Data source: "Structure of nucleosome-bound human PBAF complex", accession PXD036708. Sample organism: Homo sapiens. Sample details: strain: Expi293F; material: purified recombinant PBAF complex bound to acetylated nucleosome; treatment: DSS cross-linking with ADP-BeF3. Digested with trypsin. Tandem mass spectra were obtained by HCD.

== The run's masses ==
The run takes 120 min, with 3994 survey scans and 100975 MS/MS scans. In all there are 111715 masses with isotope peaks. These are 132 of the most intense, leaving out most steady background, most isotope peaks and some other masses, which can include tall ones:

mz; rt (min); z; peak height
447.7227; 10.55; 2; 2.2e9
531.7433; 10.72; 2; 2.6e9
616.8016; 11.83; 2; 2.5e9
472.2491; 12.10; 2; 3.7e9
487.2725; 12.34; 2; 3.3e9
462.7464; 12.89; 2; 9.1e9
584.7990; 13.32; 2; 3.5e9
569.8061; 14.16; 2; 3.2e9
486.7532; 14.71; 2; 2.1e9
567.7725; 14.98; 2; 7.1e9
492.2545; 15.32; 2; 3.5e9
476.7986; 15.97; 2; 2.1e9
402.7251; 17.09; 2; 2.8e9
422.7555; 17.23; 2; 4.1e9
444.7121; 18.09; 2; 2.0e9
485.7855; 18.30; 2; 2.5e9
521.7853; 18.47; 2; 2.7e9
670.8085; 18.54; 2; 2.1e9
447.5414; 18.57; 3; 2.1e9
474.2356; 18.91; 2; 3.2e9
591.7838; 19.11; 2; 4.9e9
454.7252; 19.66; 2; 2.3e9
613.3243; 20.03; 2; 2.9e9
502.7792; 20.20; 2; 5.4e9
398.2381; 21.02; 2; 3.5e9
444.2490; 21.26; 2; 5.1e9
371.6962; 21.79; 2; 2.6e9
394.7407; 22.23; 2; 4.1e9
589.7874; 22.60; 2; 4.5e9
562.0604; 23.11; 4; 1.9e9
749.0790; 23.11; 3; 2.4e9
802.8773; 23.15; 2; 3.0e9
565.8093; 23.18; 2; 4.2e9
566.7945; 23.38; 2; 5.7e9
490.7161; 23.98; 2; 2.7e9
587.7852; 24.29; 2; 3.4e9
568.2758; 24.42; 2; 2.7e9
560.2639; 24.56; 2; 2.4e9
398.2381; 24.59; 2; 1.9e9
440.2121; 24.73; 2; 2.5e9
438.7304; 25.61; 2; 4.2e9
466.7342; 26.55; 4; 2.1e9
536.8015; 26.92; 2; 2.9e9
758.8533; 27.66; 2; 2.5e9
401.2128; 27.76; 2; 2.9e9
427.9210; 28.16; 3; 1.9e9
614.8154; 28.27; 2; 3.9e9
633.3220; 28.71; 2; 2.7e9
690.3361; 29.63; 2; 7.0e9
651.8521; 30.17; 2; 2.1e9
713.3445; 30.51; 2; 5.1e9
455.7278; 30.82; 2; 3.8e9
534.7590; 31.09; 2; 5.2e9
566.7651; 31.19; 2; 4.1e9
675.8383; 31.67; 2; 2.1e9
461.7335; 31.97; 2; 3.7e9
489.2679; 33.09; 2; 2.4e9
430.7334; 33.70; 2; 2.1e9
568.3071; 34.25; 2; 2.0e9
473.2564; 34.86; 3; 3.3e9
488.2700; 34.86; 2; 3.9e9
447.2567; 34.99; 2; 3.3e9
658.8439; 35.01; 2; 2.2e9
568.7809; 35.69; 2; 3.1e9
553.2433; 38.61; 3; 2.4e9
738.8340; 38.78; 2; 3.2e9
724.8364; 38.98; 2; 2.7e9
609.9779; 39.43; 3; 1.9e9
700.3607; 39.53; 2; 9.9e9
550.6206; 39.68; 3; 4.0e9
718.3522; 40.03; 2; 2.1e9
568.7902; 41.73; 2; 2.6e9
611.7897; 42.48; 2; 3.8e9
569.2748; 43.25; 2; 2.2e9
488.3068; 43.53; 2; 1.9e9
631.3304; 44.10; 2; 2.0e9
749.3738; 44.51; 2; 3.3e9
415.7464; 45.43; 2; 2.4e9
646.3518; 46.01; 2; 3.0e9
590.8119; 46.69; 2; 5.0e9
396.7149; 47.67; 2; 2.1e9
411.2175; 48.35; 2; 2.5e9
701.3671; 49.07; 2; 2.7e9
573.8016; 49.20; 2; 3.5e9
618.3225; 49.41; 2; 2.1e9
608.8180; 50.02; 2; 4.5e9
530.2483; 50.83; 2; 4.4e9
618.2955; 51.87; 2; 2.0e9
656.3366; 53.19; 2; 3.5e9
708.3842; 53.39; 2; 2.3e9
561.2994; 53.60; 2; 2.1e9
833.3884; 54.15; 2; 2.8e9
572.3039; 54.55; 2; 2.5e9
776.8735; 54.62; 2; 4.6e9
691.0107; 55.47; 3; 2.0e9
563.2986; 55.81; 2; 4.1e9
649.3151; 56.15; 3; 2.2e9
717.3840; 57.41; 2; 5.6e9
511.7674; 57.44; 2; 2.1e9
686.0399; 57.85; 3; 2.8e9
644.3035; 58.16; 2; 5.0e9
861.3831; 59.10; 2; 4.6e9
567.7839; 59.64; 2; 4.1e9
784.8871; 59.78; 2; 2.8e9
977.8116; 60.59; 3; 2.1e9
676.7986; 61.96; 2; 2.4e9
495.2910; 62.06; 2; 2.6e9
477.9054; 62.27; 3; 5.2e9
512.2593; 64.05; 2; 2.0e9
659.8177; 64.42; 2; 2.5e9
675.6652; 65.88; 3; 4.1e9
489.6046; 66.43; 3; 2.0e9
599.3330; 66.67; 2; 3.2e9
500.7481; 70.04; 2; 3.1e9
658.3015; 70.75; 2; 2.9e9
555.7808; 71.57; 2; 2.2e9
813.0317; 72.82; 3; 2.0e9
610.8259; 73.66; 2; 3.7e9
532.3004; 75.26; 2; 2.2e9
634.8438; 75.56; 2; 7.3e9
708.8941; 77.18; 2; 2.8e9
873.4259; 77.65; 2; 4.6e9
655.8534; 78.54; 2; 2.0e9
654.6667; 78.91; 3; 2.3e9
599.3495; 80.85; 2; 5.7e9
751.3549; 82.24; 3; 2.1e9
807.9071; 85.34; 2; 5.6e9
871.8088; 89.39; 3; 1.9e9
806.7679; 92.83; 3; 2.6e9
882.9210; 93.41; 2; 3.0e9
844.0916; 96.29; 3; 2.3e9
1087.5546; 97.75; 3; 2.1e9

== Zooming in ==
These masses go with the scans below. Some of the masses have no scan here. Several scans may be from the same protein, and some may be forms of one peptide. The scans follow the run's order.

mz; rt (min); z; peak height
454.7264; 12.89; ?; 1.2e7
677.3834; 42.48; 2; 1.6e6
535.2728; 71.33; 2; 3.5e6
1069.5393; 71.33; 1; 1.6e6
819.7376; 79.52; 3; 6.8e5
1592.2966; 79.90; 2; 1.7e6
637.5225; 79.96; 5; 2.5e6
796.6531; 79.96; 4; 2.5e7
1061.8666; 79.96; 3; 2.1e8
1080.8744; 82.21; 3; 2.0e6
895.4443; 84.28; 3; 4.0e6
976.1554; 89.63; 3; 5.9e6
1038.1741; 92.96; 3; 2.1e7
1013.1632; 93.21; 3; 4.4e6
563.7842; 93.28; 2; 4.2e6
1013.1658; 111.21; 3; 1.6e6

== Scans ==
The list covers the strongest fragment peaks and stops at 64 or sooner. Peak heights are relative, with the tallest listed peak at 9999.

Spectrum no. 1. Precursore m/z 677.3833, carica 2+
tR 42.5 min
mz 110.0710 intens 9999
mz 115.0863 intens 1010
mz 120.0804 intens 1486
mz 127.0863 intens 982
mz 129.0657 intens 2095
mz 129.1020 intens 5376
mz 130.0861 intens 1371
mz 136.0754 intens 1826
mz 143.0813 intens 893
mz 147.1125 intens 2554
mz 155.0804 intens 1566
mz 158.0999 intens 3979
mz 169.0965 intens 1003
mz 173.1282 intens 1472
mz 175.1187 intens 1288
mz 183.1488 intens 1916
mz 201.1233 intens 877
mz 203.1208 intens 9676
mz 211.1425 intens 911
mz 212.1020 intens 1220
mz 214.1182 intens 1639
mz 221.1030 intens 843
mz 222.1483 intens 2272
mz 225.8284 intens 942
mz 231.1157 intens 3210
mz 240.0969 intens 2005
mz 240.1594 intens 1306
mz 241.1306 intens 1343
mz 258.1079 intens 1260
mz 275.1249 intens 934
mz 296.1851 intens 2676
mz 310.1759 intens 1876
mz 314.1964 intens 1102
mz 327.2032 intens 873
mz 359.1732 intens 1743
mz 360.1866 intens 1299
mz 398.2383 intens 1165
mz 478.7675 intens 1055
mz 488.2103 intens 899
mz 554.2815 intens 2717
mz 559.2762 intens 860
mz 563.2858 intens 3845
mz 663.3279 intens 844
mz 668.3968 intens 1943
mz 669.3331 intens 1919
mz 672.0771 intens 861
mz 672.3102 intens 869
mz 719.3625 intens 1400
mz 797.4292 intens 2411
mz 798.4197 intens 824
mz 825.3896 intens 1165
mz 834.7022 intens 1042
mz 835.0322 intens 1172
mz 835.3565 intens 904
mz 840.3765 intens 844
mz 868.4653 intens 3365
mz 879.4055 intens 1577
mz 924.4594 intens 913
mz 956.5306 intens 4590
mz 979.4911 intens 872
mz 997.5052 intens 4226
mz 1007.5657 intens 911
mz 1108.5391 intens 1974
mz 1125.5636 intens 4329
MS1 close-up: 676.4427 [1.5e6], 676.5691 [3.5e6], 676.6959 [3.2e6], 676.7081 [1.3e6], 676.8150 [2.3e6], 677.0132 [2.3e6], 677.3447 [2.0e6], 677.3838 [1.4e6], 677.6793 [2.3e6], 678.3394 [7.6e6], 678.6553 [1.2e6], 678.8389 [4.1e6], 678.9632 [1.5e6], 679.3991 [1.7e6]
Fragment matches: 175.1187 (y1); 956.5306 (y10); 478.7675 (y10^2); 143.0813 (b2); 214.1182 (b3); 327.2032 (b4); 398.2383 (b5); 115.0863 (a2)
Likeliest peptide: AAALAPGPAPAPPPR
Assignment confidence: probable
From: UPF0450 protein C17orf58 (C17orf58, Q2M2W7)

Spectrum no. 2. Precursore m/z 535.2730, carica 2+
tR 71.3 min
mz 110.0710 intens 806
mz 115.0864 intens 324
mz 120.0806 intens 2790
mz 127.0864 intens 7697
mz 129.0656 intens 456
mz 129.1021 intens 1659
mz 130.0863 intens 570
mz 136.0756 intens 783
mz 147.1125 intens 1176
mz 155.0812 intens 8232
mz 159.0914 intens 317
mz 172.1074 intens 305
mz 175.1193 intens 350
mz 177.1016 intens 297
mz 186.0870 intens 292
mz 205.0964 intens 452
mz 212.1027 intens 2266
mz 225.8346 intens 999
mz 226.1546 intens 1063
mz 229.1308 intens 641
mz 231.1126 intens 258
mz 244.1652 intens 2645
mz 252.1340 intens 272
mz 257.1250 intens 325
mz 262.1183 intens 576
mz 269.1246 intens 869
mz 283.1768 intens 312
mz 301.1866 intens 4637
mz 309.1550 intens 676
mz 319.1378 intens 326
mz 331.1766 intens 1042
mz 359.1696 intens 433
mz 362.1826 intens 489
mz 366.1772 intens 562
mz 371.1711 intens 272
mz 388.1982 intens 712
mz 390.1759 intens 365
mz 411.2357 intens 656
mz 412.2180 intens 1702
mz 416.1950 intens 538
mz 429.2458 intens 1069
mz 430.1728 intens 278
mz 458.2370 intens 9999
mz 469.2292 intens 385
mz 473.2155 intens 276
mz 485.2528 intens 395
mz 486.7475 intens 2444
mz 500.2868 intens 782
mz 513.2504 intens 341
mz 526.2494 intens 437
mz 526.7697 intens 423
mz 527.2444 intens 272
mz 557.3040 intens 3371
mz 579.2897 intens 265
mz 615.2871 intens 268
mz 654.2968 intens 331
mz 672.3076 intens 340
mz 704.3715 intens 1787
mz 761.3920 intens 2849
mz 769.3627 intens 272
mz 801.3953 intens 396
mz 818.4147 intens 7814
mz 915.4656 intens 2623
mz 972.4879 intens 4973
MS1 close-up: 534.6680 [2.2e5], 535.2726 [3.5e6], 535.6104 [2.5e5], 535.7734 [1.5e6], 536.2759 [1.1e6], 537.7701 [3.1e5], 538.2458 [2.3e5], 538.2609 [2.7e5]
Fragment matches: 147.1125 (y1); 244.1652 (y2); 301.1866 (y3); 429.2458 (y4); 500.2868 (y5); 557.3040 (y6); 704.3715 (y7); 761.3920 (y8); 818.4147 (y9); 915.4656 (y10); 458.2370 (y10^2); 972.4879 (y11); 486.7475 (y11^2); 155.0812 (b2); 252.1340 (b3); 309.1550 (b4); 366.1772 (b5); 513.2504 (b6); 769.3627 (b9); 129.1021 (y1-H2O); 130.0863 (y1-NH3); 226.1546 (y2-H2O); 283.1768 (y3-H2O); 411.2357 (y4-H2O); 412.2180 (y4-NH3); 801.3953 (y9-NH3); 127.0864 (a2); 485.2528 (a6); 129.0656 (internal GA); 177.1016 (internal GF-CO); 186.0870 (internal QG); 205.0964 (internal GF); 212.1027 (internal GPG); 257.1250 (internal GAQ); 262.1183 (internal GGF); 269.1246 (internal GPGG); 319.1378 (internal GGFG); 359.1696 (internal PGGF); 416.1950 (internal PGGFG); 120.0806 (imm F)
Likeliest peptide: PGPGGFGAQGPK
Assignment confidence: confident
From: Heat shock 70 kDa protein 1A (HSPA1A, P0DMV8)

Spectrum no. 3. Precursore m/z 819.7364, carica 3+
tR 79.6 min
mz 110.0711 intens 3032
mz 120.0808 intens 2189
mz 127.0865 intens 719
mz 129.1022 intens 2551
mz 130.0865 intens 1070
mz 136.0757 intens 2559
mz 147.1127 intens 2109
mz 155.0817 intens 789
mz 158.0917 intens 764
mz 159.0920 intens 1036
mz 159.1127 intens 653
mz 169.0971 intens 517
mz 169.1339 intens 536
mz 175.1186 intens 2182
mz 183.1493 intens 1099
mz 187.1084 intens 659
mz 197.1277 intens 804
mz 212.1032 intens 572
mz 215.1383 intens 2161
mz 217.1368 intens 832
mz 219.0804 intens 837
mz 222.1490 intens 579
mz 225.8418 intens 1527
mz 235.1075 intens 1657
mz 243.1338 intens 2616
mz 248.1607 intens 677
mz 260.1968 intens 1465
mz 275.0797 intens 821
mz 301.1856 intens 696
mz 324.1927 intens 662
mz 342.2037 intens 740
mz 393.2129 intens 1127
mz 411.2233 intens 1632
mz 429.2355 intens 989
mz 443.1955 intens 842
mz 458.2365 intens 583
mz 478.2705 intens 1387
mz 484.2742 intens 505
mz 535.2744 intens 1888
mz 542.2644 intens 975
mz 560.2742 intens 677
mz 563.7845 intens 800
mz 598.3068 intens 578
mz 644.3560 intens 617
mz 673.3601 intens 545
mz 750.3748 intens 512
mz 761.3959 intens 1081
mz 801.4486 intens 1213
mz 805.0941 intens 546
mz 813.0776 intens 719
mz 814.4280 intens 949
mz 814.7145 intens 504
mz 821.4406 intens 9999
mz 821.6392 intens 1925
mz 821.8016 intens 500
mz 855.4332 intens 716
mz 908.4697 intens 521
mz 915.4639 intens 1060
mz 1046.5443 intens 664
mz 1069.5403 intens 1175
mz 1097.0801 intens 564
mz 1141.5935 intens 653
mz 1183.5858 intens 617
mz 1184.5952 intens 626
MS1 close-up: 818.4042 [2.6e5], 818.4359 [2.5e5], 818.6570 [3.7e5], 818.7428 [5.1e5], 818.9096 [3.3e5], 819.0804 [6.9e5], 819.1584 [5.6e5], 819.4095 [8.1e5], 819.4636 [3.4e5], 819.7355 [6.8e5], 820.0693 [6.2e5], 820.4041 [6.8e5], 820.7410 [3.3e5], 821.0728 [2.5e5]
Against scan 2, this peptide measures about 1387.66 Da heavier. The peaks in common include that scan's y1, y3, y8, y10 and y10^2.
Fragment matches: 147.1127 (y1); 301.1856 (y3); 761.3959 (y8); 915.4639 (y10); 458.2365 (y10^2); 1069.5403 (y12); 535.2744 (y12^2); 563.7845 (y13^2); 1183.5858 (y14); 275.0797 (b2); 598.3068 (b5); 855.4332 (b8); 129.1022 (y1-H2O); 130.0865 (y1-NH3); 212.1032 (internal GGP); 120.0808 (imm F); 136.0757 (imm Y); 1184.5952 (y14 M+1)
Likeliest peptide: C[Carbamidomethyl]NPIISGLYQGAGGPGPGGFGAQGPK
Assignment confidence: probable
From: Heat shock 70 kDa protein 1A (HSPA1A, P0DMV8)

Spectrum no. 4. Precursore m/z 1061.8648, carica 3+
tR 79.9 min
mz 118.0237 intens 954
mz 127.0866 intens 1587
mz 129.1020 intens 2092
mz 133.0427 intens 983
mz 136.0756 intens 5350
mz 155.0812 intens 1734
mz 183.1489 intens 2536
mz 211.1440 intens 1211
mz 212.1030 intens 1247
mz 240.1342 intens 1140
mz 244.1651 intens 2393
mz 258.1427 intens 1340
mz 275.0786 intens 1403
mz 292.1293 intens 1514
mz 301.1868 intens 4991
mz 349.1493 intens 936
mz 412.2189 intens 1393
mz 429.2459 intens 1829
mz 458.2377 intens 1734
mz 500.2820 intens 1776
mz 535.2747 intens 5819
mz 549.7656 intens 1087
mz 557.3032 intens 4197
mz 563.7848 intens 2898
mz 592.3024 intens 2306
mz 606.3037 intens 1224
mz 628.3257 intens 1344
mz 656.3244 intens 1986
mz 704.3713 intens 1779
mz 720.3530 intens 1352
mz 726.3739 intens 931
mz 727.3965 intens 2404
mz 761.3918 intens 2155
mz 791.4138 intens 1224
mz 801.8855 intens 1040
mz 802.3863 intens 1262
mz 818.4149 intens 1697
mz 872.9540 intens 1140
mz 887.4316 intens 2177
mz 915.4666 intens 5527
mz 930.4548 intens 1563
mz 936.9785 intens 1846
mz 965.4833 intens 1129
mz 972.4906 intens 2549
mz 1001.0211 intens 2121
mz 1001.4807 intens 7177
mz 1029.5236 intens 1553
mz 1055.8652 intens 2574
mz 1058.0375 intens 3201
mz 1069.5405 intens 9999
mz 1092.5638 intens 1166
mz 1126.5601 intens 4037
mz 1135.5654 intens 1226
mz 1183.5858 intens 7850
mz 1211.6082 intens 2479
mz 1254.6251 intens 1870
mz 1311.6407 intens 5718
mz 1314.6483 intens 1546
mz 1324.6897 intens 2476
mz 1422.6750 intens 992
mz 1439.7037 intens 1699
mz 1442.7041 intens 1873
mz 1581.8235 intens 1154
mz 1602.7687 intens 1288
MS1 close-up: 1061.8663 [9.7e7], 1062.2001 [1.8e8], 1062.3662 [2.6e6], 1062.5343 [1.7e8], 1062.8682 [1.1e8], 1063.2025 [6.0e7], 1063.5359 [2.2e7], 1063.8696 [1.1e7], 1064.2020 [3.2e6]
Relative to scan 3, the neutral mass is about 726.39 Da heavier. Shared peaks include that scan's y3, y8, y10, y10^2, y12, y12^2, y13^2 and y14. Moved by the same mass: that scan's b2 to 1001.4807 (b8 here), b5 to 1324.6897 (b11 here), b8 to 1581.8235 (b14 here).
Fragment matches: 244.1651 (y2); 301.1868 (y3); 429.2459 (y4); 500.2820 (y5); 557.3032 (y6); 704.3713 (y7); 761.3918 (y8); 818.4149 (y9); 915.4666 (y10); 458.2377 (y10^2); 972.4906 (y11); 1069.5405 (y12); 535.2747 (y12^2); 1126.5601 (y13); 563.7848 (y13^2); 1183.5858 (y14); 1254.6251 (y15); 1311.6407 (y16); 656.3244 (y16^2); 1439.7037 (y17); 720.3530 (y17^2); 1602.7687 (y18); 801.8855 (y18^2); 930.4548 (y21^2); 258.1427 (b2); 628.3257 (b5); 727.3965 (b6); 887.4316 (b7); 1001.4807 (b8); 549.7656 (b9^2); 1211.6082 (b10); 606.3037 (b10^2); 1324.6897 (b11); 1581.8235 (b14); 791.4138 (b14^2); 872.9540 (b15^2); 936.9785 (b16^2); 965.4833 (b17^2); 1029.5236 (b19^2); 1058.0375 (b20^2); 129.1020 (y1-H2O); 412.2189 (y4-NH3); 1422.6750 (y17-NH3); 240.1342 (b2-H2O); 1055.8652 (prec-H2O^3); 127.0866 (internal GP-CO); 155.0812 (internal GP); 183.1489 (internal PI-CO); 211.1440 (internal PI); 212.1030 (internal NP); 275.0786 (internal C[Carbamidomethyl]N); 292.1293 (internal YQ); 349.1493 (internal YQG); 133.0427 (imm C(cam)); 136.0756 (imm Y); 802.3863 (y18^2 M+1)
Likeliest peptide: KELEQVC[Carbamidomethyl]NPIISGLYQGAGGPGPGGFGAQGPK
Assignment confidence: confident
From: Heat shock 70 kDa protein 1A (HSPA1A, P0DMV8)

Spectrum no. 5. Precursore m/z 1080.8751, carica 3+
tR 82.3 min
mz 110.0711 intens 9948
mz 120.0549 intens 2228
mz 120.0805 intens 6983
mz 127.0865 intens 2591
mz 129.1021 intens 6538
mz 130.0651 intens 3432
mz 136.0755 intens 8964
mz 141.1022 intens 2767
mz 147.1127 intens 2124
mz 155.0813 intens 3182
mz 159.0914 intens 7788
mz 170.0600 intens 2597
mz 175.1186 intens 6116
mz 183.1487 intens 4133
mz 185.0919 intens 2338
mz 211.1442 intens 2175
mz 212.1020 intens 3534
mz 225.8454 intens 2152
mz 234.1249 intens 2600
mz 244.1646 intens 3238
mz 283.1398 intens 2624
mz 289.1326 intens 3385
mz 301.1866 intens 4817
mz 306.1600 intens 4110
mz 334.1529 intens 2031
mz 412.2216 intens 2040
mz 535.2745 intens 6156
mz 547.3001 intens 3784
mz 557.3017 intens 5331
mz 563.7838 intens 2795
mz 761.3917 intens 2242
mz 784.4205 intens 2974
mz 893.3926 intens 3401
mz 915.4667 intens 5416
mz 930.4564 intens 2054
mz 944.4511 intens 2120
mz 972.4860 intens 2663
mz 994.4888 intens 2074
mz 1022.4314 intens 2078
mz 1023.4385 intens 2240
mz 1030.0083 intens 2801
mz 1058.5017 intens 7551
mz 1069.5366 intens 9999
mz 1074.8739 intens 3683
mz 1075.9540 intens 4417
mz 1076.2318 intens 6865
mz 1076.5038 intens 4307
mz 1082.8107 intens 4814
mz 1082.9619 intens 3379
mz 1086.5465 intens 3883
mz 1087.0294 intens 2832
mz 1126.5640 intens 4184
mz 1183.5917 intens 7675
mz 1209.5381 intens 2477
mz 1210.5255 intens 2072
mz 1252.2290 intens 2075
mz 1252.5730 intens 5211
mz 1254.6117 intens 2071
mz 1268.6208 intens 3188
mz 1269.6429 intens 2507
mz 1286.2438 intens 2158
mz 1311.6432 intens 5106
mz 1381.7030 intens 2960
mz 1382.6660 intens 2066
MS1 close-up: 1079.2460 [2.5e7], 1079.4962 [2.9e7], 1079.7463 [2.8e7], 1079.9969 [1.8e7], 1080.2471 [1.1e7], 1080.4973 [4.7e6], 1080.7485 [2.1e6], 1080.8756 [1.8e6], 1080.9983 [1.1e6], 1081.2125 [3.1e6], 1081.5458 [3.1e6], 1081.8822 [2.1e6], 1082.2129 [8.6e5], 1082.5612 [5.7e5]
Fragment matches: 147.1127 (y1); 244.1646 (y2); 301.1866 (y3); 761.3917 (y8); 915.4667 (y10); 972.4860 (y11); 1069.5366 (y12); 535.2745 (y12^2); 1126.5640 (y13); 563.7838 (y13^2); 1183.5917 (y14); 1254.6117 (y15); 1311.6432 (y16); 930.4564 (y21^2); 557.3017 (b4); 784.4205 (b6); 944.4511 (b7); 1058.5017 (b8); 1268.6208 (b10); 1381.7030 (b11); 1086.5465 (b20^2); 129.1021 (y1-H2O); 412.2216 (y4-NH3); 1269.6429 (y27-H2O^2); 1074.8739 (prec-H2O^3); 127.0865 (internal GP-CO); 155.0813 (internal GP); 183.1487 (internal PI-CO); 211.1442 (internal PI); 212.1020 (internal NP); 283.1398 (internal QGP); 120.0805 (imm F); 136.0755 (imm Y)
Likeliest peptide: KE[Carbamidomethyl]LEQVC[Carbamidomethyl]NPIISGLYQGAGGPGPGGFGAQGPK
Assignment confidence: unlikely
Runners-up: KELE[Carbamidomethyl]QVC[Carbamidomethyl]NPIISGLYQGAGGPGPGGFGAQGPK (unlikely); K[Carbamidomethyl]ELEQVC[Carbamidomethyl]NPIISGLYQGAGGPGPGGFGAQGPK (unlikely); [Carbamidomethyl]-KELEQVC[Carbamidomethyl]NPIISGLYQGAGGPGPGGFGAQGPK (unlikely)
From: Heat shock 70 kDa protein 1A (HSPA1A, P0DMV8), if the peptide is right

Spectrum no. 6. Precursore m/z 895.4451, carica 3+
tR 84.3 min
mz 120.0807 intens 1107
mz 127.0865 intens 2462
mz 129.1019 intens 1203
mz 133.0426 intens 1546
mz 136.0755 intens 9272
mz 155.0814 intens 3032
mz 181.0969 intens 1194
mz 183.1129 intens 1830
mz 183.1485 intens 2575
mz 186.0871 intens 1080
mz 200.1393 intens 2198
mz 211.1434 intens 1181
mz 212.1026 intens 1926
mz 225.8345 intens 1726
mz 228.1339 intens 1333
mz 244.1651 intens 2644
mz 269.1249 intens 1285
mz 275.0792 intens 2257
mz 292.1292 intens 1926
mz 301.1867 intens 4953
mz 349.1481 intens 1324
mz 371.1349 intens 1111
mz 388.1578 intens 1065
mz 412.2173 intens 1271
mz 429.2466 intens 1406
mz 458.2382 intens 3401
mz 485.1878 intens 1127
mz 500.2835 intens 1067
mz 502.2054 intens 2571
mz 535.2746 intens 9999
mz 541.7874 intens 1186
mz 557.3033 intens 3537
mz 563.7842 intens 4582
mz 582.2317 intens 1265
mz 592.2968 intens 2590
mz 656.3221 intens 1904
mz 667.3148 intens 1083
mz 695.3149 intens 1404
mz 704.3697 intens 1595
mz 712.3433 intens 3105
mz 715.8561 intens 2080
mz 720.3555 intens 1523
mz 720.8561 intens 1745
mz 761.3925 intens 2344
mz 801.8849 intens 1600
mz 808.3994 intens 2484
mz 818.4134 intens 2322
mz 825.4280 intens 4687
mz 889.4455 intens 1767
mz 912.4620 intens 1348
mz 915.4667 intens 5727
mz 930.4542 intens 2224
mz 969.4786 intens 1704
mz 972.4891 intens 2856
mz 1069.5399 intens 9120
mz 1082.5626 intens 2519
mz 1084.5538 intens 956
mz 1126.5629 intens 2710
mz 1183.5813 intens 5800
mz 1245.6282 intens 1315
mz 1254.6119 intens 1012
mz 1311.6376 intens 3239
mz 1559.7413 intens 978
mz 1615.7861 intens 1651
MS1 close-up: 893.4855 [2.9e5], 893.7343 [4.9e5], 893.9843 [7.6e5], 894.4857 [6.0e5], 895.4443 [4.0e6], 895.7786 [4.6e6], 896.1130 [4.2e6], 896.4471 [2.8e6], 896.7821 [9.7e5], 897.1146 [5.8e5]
Compared with scan 3, the neutral mass is about 227.13 Da heavier. The peaks in common include that scan's y3, y8, y10, y10^2, y12, y12^2, y13^2 and y14. Moved by the same mass: that scan's b2 to 502.2054 (b4 here), b5 to 825.4280 (b7 here), b8 to 1082.5626 (b10 here).
Fragment matches: 244.1651 (y2); 301.1867 (y3); 429.2466 (y4); 500.2835 (y5); 557.3033 (y6); 704.3697 (y7); 761.3925 (y8); 818.4134 (y9); 915.4667 (y10); 458.2382 (y10^2); 972.4891 (y11); 1069.5399 (y12); 535.2746 (y12^2); 1126.5629 (y13); 563.7842 (y13^2); 1183.5813 (y14); 592.2968 (y14^2); 1254.6119 (y15); 1311.6376 (y16); 656.3221 (y16^2); 720.3555 (y17^2); 801.8849 (y18^2); 930.4542 (y21^2); 228.1339 (b2); 502.2054 (b4); 712.3433 (b6); 825.4280 (b7); 912.4620 (b8); 969.4786 (b9); 1082.5626 (b10); 1245.6282 (b11); 1615.7861 (b16); 129.1019 (y1-H2O); 412.2173 (y4-NH3); 371.1349 (b3-NH3); 582.2317 (b5-NH3); 695.3149 (b6-NH3); 808.3994 (b7-NH3); 200.1393 (a2); 889.4455 (prec-H2O^3); 127.0865 (internal GP-CO); 155.0814 (internal GP); 183.1485 (internal PI-CO); 186.0871 (internal QG); 211.1434 (internal PI); 212.1026 (internal NP); 269.1249 (internal GGPG); 275.0792 (internal C[Carbamidomethyl]N); 292.1292 (internal YQ); 349.1481 (internal YQG); 120.0807 (imm F); 133.0426 (imm C(cam)); 136.0755 (imm Y); 720.8561 (y17^2 M+1)
Likeliest peptide: QVC[Carbamidomethyl]NPIISGLYQGAGGPGPGGFGAQGPK
Assignment confidence: confident
From: Heat shock 70 kDa protein 1A (HSPA1A, P0DMV8)

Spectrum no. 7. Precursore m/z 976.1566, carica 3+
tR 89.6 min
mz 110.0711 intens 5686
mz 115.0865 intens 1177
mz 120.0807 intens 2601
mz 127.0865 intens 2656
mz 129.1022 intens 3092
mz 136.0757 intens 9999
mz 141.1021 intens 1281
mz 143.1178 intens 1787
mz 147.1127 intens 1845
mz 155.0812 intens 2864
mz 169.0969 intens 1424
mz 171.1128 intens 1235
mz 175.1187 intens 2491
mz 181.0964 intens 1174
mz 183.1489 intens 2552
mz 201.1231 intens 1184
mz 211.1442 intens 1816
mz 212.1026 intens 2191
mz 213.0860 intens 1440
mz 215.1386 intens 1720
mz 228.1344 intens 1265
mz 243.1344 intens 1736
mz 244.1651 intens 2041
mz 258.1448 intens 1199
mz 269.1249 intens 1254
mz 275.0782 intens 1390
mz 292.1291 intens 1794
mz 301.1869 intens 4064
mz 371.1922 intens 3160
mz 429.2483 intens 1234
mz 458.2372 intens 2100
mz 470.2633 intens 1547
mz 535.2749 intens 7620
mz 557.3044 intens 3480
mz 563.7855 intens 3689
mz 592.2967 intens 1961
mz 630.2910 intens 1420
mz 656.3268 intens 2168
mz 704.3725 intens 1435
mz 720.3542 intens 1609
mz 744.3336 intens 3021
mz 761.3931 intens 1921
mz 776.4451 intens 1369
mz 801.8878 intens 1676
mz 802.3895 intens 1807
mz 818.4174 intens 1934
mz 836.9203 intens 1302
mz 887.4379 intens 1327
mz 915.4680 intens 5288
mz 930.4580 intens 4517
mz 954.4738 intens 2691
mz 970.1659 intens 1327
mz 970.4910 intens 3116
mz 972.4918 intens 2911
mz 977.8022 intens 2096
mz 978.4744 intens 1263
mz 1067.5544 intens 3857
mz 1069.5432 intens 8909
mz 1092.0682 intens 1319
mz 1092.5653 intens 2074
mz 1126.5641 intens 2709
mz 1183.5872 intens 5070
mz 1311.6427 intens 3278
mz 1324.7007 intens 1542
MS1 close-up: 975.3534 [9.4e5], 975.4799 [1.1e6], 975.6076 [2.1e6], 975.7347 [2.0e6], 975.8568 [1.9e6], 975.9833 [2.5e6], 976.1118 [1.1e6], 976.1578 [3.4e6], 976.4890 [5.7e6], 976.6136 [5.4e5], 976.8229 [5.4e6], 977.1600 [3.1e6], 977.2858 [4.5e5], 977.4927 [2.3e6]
Against scan 6, this peptide measures about 242.13 Da heavier. Shared peaks include that scan's y13^2, y14, y14^2, y16, y16^2, y17^2, y18^2 and y21^2. Moved by the same mass: that scan's b2 to 470.2633 (b4 here), b4 to 744.3336 (b6 here), b6 to 954.4738 (b8 here), b7 to 1067.5544 (b9 here), b10 to 1324.7007 (b12 here).
Fragment matches: 147.1127 (y1); 244.1651 (y2); 301.1869 (y3); 429.2483 (y4); 557.3044 (y6); 704.3725 (y7); 761.3931 (y8); 818.4174 (y9); 915.4680 (y10); 458.2372 (y10^2); 972.4918 (y11); 1069.5432 (y12); 535.2749 (y12^2); 1126.5641 (y13); 563.7855 (y13^2); 1183.5872 (y14); 592.2967 (y14^2); 1311.6427 (y16); 656.3268 (y16^2); 720.3542 (y17^2); 801.8878 (y18^2); 930.4580 (y21^2); 1092.0682 (y24^2); 243.1344 (b2); 371.1922 (b3); 470.2633 (b4); 630.2910 (b5); 744.3336 (b6); 954.4738 (b8); 1067.5544 (b9); 1324.7007 (b12); 129.1022 (y1-H2O); 215.1386 (a2); 127.0865 (internal GP-CO); 143.1178 (internal GL-CO); 155.0812 (internal GP); 171.1128 (internal GL); 183.1489 (internal PI-CO); 201.1231 (internal IS); 211.1442 (internal PI); 212.1026 (internal NP); 228.1344 (internal QV); 258.1448 (internal ISG); 269.1249 (internal GGPG); 292.1291 (internal YQ); 120.0807 (imm F); 136.0757 (imm Y); 802.3895 (y18^2 M+1); 1092.5653 (y24^2 M+1)
Likeliest peptide: LEQVC[Carbamidomethyl]NPIISGLYQGAGGPGPGGFGAQGPK
Assignment confidence: confident
From: Heat shock 70 kDa protein 1A (HSPA1A, P0DMV8)

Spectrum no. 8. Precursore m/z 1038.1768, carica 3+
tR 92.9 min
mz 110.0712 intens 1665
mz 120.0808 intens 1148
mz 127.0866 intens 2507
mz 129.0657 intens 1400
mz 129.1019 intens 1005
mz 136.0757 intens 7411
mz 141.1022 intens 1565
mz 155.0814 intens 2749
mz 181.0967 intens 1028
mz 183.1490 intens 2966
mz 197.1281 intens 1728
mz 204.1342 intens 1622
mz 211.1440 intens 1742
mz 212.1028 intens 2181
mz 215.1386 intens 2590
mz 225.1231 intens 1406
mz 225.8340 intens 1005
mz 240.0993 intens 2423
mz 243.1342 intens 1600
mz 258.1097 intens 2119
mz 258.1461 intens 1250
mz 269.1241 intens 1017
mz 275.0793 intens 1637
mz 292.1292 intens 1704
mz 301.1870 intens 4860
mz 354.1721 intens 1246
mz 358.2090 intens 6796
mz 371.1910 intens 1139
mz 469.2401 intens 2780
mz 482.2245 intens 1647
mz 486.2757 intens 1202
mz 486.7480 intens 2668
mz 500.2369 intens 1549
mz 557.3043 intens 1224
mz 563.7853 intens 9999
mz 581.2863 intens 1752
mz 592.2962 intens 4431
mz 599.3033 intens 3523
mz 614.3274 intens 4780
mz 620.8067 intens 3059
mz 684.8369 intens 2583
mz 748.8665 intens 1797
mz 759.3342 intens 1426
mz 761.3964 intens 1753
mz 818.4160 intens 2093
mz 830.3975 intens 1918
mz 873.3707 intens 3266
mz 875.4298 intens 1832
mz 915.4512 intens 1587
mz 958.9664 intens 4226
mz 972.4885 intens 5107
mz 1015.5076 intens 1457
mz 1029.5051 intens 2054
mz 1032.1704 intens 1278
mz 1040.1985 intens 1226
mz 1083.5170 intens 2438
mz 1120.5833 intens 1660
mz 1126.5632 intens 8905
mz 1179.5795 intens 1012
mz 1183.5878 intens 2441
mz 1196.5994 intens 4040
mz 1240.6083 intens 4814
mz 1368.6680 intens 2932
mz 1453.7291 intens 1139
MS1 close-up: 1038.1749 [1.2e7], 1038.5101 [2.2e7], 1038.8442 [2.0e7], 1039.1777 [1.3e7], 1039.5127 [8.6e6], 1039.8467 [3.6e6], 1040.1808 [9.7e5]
Fragment matches: no assignments
Likeliest peptide: unidentified

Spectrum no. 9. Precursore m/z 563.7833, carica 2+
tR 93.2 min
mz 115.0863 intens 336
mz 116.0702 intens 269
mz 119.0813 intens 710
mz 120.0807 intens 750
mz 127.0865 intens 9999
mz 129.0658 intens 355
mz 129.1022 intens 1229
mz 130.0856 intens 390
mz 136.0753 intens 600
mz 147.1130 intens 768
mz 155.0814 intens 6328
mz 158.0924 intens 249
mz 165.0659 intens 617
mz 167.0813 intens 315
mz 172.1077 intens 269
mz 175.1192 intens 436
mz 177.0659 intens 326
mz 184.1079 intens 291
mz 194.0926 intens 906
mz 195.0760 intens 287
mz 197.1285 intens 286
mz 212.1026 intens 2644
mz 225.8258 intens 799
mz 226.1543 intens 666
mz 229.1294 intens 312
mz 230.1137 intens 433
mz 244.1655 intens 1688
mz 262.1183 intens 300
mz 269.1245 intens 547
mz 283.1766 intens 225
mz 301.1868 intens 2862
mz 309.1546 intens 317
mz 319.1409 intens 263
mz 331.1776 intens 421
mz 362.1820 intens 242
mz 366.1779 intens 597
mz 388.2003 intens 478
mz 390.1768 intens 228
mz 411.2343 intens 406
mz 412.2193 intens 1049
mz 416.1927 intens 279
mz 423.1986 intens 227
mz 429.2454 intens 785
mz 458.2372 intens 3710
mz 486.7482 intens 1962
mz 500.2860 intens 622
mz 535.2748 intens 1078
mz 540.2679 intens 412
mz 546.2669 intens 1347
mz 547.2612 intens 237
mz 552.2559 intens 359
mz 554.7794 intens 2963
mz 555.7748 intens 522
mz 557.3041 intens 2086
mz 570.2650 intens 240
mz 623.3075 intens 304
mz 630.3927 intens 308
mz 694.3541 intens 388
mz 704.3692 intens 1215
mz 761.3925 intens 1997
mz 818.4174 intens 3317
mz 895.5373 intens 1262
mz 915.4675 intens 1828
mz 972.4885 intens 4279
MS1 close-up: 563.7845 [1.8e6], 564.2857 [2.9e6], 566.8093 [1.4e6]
Against scan 2, this peptide measures about 57.02 Da heavier. The peaks in common include scan 2's y6, y7, y8, y9, y10, y10^2, y11 and y11^2. Shifted by that mass: that scan's b2 to 212.1026 (b3 here), b3 to 309.1546 (b4 here), b4 to 366.1779 (b5 here), b5 to 423.1986 (b6 here), b6 to 570.2650 (b7 here).
Fragment matches: 147.1130 (y1); 244.1655 (y2); 301.1868 (y3); 429.2454 (y4); 500.2860 (y5); 557.3041 (y6); 704.3692 (y7); 761.3925 (y8); 818.4174 (y9); 915.4675 (y10); 458.2372 (y10^2); 972.4885 (y11); 486.7482 (y11^2); 535.2748 (y12^2); 155.0814 (b2); 212.1026 (b3); 309.1546 (b4); 366.1779 (b5); 423.1986 (b6); 570.2650 (b7); 129.1022 (y1-H2O); 130.0856 (y1-NH3); 226.1543 (y2-H2O); 283.1766 (y3-H2O); 411.2343 (y4-H2O); 412.2193 (y4-NH3); 194.0926 (b3-H2O); 552.2559 (b7-H2O); 127.0865 (a2); 184.1079 (a3); 554.7794 (prec-H2O^2); 129.0658 (internal GA); 262.1183 (internal GGF); 269.1245 (internal GPGG); 319.1409 (internal GGFG); 416.1927 (internal PGGFG); 120.0807 (imm F)
Likeliest peptide: GPGPGGFGAQGPK
Assignment confidence: confident
From: Heat shock 70 kDa protein 1A (HSPA1A, P0DMV8)

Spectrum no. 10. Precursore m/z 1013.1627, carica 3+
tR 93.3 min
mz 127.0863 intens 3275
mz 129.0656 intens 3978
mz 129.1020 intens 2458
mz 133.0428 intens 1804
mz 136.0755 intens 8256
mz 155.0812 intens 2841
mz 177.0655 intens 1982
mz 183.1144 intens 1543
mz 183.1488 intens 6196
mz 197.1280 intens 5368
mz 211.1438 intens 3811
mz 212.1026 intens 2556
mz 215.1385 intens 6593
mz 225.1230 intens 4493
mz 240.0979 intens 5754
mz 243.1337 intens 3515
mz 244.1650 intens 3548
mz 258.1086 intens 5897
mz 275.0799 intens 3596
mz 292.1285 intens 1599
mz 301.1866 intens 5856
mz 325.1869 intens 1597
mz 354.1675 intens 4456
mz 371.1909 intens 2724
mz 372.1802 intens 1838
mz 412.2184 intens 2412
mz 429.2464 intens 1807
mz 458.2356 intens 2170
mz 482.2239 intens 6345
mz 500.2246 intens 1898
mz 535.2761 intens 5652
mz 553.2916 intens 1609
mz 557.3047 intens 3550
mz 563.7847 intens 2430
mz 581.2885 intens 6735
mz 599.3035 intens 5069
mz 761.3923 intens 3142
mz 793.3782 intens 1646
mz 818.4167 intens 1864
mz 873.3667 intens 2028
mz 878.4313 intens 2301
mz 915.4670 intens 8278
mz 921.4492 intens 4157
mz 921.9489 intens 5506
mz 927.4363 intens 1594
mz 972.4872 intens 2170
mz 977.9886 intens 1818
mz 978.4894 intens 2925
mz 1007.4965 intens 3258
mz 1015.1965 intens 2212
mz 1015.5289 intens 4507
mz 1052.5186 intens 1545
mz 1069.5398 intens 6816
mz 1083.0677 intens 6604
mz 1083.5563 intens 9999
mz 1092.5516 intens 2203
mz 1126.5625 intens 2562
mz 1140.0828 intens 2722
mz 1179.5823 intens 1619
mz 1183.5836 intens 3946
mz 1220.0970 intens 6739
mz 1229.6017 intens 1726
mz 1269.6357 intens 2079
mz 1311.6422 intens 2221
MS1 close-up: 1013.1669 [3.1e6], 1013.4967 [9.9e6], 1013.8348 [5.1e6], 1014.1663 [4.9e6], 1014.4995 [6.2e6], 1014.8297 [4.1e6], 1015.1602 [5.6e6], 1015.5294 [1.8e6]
Against scan 7, this peptide measures about 111.02 Da heavier. Shared peaks include scan 7's y10^2, y11, y12, y12^2, y13, y13^2, y14 and y16.
Fragment matches: 244.1650 (y2); 301.1866 (y3); 429.2464 (y4); 557.3047 (y6); 761.3923 (y8); 818.4167 (y9); 915.4670 (y10); 458.2356 (y10^2); 972.4872 (y11); 1069.5398 (y12); 535.2761 (y12^2); 1126.5625 (y13); 563.7847 (y13^2); 1183.5836 (y14); 1311.6422 (y16); 921.4492 (y21^2); 977.9886 (y22^2); 1083.0677 (y24^2); 1140.0828 (y25^2); 1220.0970 (y26^2); 1269.6357 (y27^2); 243.1337 (b2); 372.1802 (b3); 599.3035 (b5); 129.1020 (y1-H2O); 412.2184 (y4-NH3); 1052.5186 (y12-NH3); 793.3782 (y18-NH3^2); 878.4313 (y20-NH3^2); 225.1230 (b2-H2O); 354.1675 (b3-H2O); 482.2239 (b4-H2O); 581.2885 (b5-H2O); 215.1385 (a2); 1007.4965 (prec-NH3^3); 127.0863 (internal GP-CO); 129.0656 (internal GA); 155.0812 (internal GP); 183.1144 (internal IS[Dehydrated]); 183.1488 (internal PI-CO); 211.1438 (internal PI); 212.1026 (internal NP); 240.0979 (internal EQ-H2O); 258.1086 (internal EQ); 275.0799 (internal C[Carbamidomethyl]N); 292.1285 (internal YQ); 325.1869 (internal NPI); 371.1909 (internal LEQ); 133.0428 (imm C(cam)); 136.0755 (imm Y); 921.9489 (y21^2 M+1); 978.4894 (y22^2 M+1)
Likeliest peptide: ELEQVC[Carbamidomethyl]NPIIS[Dehydrated]GLYQGAGGPGPGGFGAQGPK
Assignment confidence: likely
From: Heat shock 70 kDa protein 1A (HSPA1A, P0DMV8), if the peptide is right

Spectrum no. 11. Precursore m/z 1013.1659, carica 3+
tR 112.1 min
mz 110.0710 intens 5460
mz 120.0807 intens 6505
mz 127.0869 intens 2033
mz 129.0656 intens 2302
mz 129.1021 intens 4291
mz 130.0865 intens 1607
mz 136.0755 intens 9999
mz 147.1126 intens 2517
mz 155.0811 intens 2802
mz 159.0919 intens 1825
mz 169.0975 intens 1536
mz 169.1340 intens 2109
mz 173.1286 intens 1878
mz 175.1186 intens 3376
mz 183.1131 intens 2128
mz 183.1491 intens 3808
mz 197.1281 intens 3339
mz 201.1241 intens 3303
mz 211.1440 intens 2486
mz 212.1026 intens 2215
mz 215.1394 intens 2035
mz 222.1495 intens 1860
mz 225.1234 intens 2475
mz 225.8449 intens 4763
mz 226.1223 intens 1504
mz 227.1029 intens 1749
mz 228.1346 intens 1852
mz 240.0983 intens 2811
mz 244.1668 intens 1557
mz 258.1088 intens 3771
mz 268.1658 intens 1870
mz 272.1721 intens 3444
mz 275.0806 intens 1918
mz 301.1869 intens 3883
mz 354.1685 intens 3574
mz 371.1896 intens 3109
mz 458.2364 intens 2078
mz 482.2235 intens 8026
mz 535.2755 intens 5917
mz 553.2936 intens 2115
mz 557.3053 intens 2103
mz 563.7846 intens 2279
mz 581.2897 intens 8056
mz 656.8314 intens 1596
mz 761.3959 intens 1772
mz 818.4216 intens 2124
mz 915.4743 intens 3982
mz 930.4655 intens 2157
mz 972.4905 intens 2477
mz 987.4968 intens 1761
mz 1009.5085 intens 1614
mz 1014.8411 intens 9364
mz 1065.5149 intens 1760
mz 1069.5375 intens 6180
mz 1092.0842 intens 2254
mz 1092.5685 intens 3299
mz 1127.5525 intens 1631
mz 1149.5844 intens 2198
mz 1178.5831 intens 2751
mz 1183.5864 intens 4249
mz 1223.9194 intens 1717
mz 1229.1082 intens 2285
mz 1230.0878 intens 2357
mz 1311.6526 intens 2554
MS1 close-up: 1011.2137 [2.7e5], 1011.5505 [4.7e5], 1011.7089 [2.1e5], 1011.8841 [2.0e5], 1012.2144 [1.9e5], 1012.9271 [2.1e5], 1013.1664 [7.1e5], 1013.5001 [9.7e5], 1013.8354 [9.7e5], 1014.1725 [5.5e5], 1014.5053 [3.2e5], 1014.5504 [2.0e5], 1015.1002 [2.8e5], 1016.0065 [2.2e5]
Relative to scan 7, the neutral mass is about 111.03 Da heavier. Shared peaks include that scan's y11, y12, y12^2, y13^2, y14, y16, y21^2 and y24^2. Shifted by that mass: that scan's b2 to 354.1685 (b3 here), b3 to 482.2235 (b4 here), b4 to 581.2897 (b5 here), b8 to 1065.5149 (b9 here), b9 to 1178.5831 (b10 here).
Fragment matches: 147.1126 (y1); 244.1668 (y2); 301.1869 (y3); 557.3053 (y6); 761.3959 (y8); 818.4216 (y9); 915.4743 (y10); 458.2364 (y10^2); 972.4905 (y11); 1069.5375 (y12); 535.2755 (y12^2); 563.7846 (y13^2); 1183.5864 (y14); 1311.6526 (y16); 930.4655 (y21^2); 1092.0842 (y24^2); 1229.1082 (y26^2); 225.1234 (b2); 354.1685 (b3); 482.2235 (b4); 581.2897 (b5); 1065.5149 (b9); 1178.5831 (b10); 129.1021 (y1-H2O); 130.0865 (y1-NH3); 197.1281 (a2); 127.0869 (internal GP-CO); 129.0656 (internal GA); 155.0811 (internal GP); 173.1286 (internal IS-CO); 183.1131 (internal IS-H2O); 183.1491 (internal PI-CO); 201.1241 (internal IS); 211.1440 (internal PI); 212.1026 (internal NP); 228.1346 (internal QV); 240.0983 (internal EQ-H2O); 258.1088 (internal EQ); 275.0806 (internal C[Carbamidomethyl]N); 120.0807 (imm F); 136.0755 (imm Y)
Likeliest peptide: [Glu->pyro-Glu]-ELEQVC[Carbamidomethyl]NPIISGLYQGAGGPGPGGFGAQGPK
Assignment confidence: likely
From: Heat shock 70 kDa protein 1A (HSPA1A, P0DMV8), if the peptide is right

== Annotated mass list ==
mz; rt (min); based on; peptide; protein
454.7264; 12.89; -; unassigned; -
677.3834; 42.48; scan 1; AAALAPGPAPAPPPR; C17orf58
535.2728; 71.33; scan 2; PGPGGFGAQGPK; HSPA1A
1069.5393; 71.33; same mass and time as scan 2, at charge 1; PGPGGFGAQGPK; HSPA1A
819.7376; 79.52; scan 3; C[Carbamidomethyl]NPIISGLYQGAGGPGPGGFGAQGPK; HSPA1A
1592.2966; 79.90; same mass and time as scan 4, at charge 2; KELEQVC[Carbamidomethyl]NPIISGLYQGAGGPGPGGFGAQGPK; HSPA1A
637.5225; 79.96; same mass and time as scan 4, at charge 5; KELEQVC[Carbamidomethyl]NPIISGLYQGAGGPGPGGFGAQGPK; HSPA1A
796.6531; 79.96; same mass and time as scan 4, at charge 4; KELEQVC[Carbamidomethyl]NPIISGLYQGAGGPGPGGFGAQGPK; HSPA1A
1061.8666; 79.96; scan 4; KELEQVC[Carbamidomethyl]NPIISGLYQGAGGPGPGGFGAQGPK; HSPA1A
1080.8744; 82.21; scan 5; KE[Carbamidomethyl]LEQVC[Carbamidomethyl]NPIISGLYQGAGGPGPGGFGAQGPK (only a guess); HSPA1A, if the peptide is right
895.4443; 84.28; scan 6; QVC[Carbamidomethyl]NPIISGLYQGAGGPGPGGFGAQGPK; HSPA1A
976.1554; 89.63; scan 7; LEQVC[Carbamidomethyl]NPIISGLYQGAGGPGPGGFGAQGPK; HSPA1A
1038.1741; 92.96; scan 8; unassigned; -
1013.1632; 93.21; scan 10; ELEQVC[Carbamidomethyl]NPIIS[Dehydrated]GLYQGAGGPGPGGFGAQGPK (uncertain); HSPA1A, if the peptide is right
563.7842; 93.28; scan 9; GPGPGGFGAQGPK; HSPA1A
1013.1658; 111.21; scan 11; [Glu->pyro-Glu]-ELEQVC[Carbamidomethyl]NPIISGLYQGAGGPGPGGFGAQGPK (uncertain); HSPA1A, if the peptide is right

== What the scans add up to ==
- Scans 2, 3, 4, 6, 7 and 9: 6 peptides of Heat shock 70 kDa protein 1A (HSPA1A, P0DMV8). These scans cover residues 597-628 of its 641 residues. Scans 5, 10 and 11 may belong here too.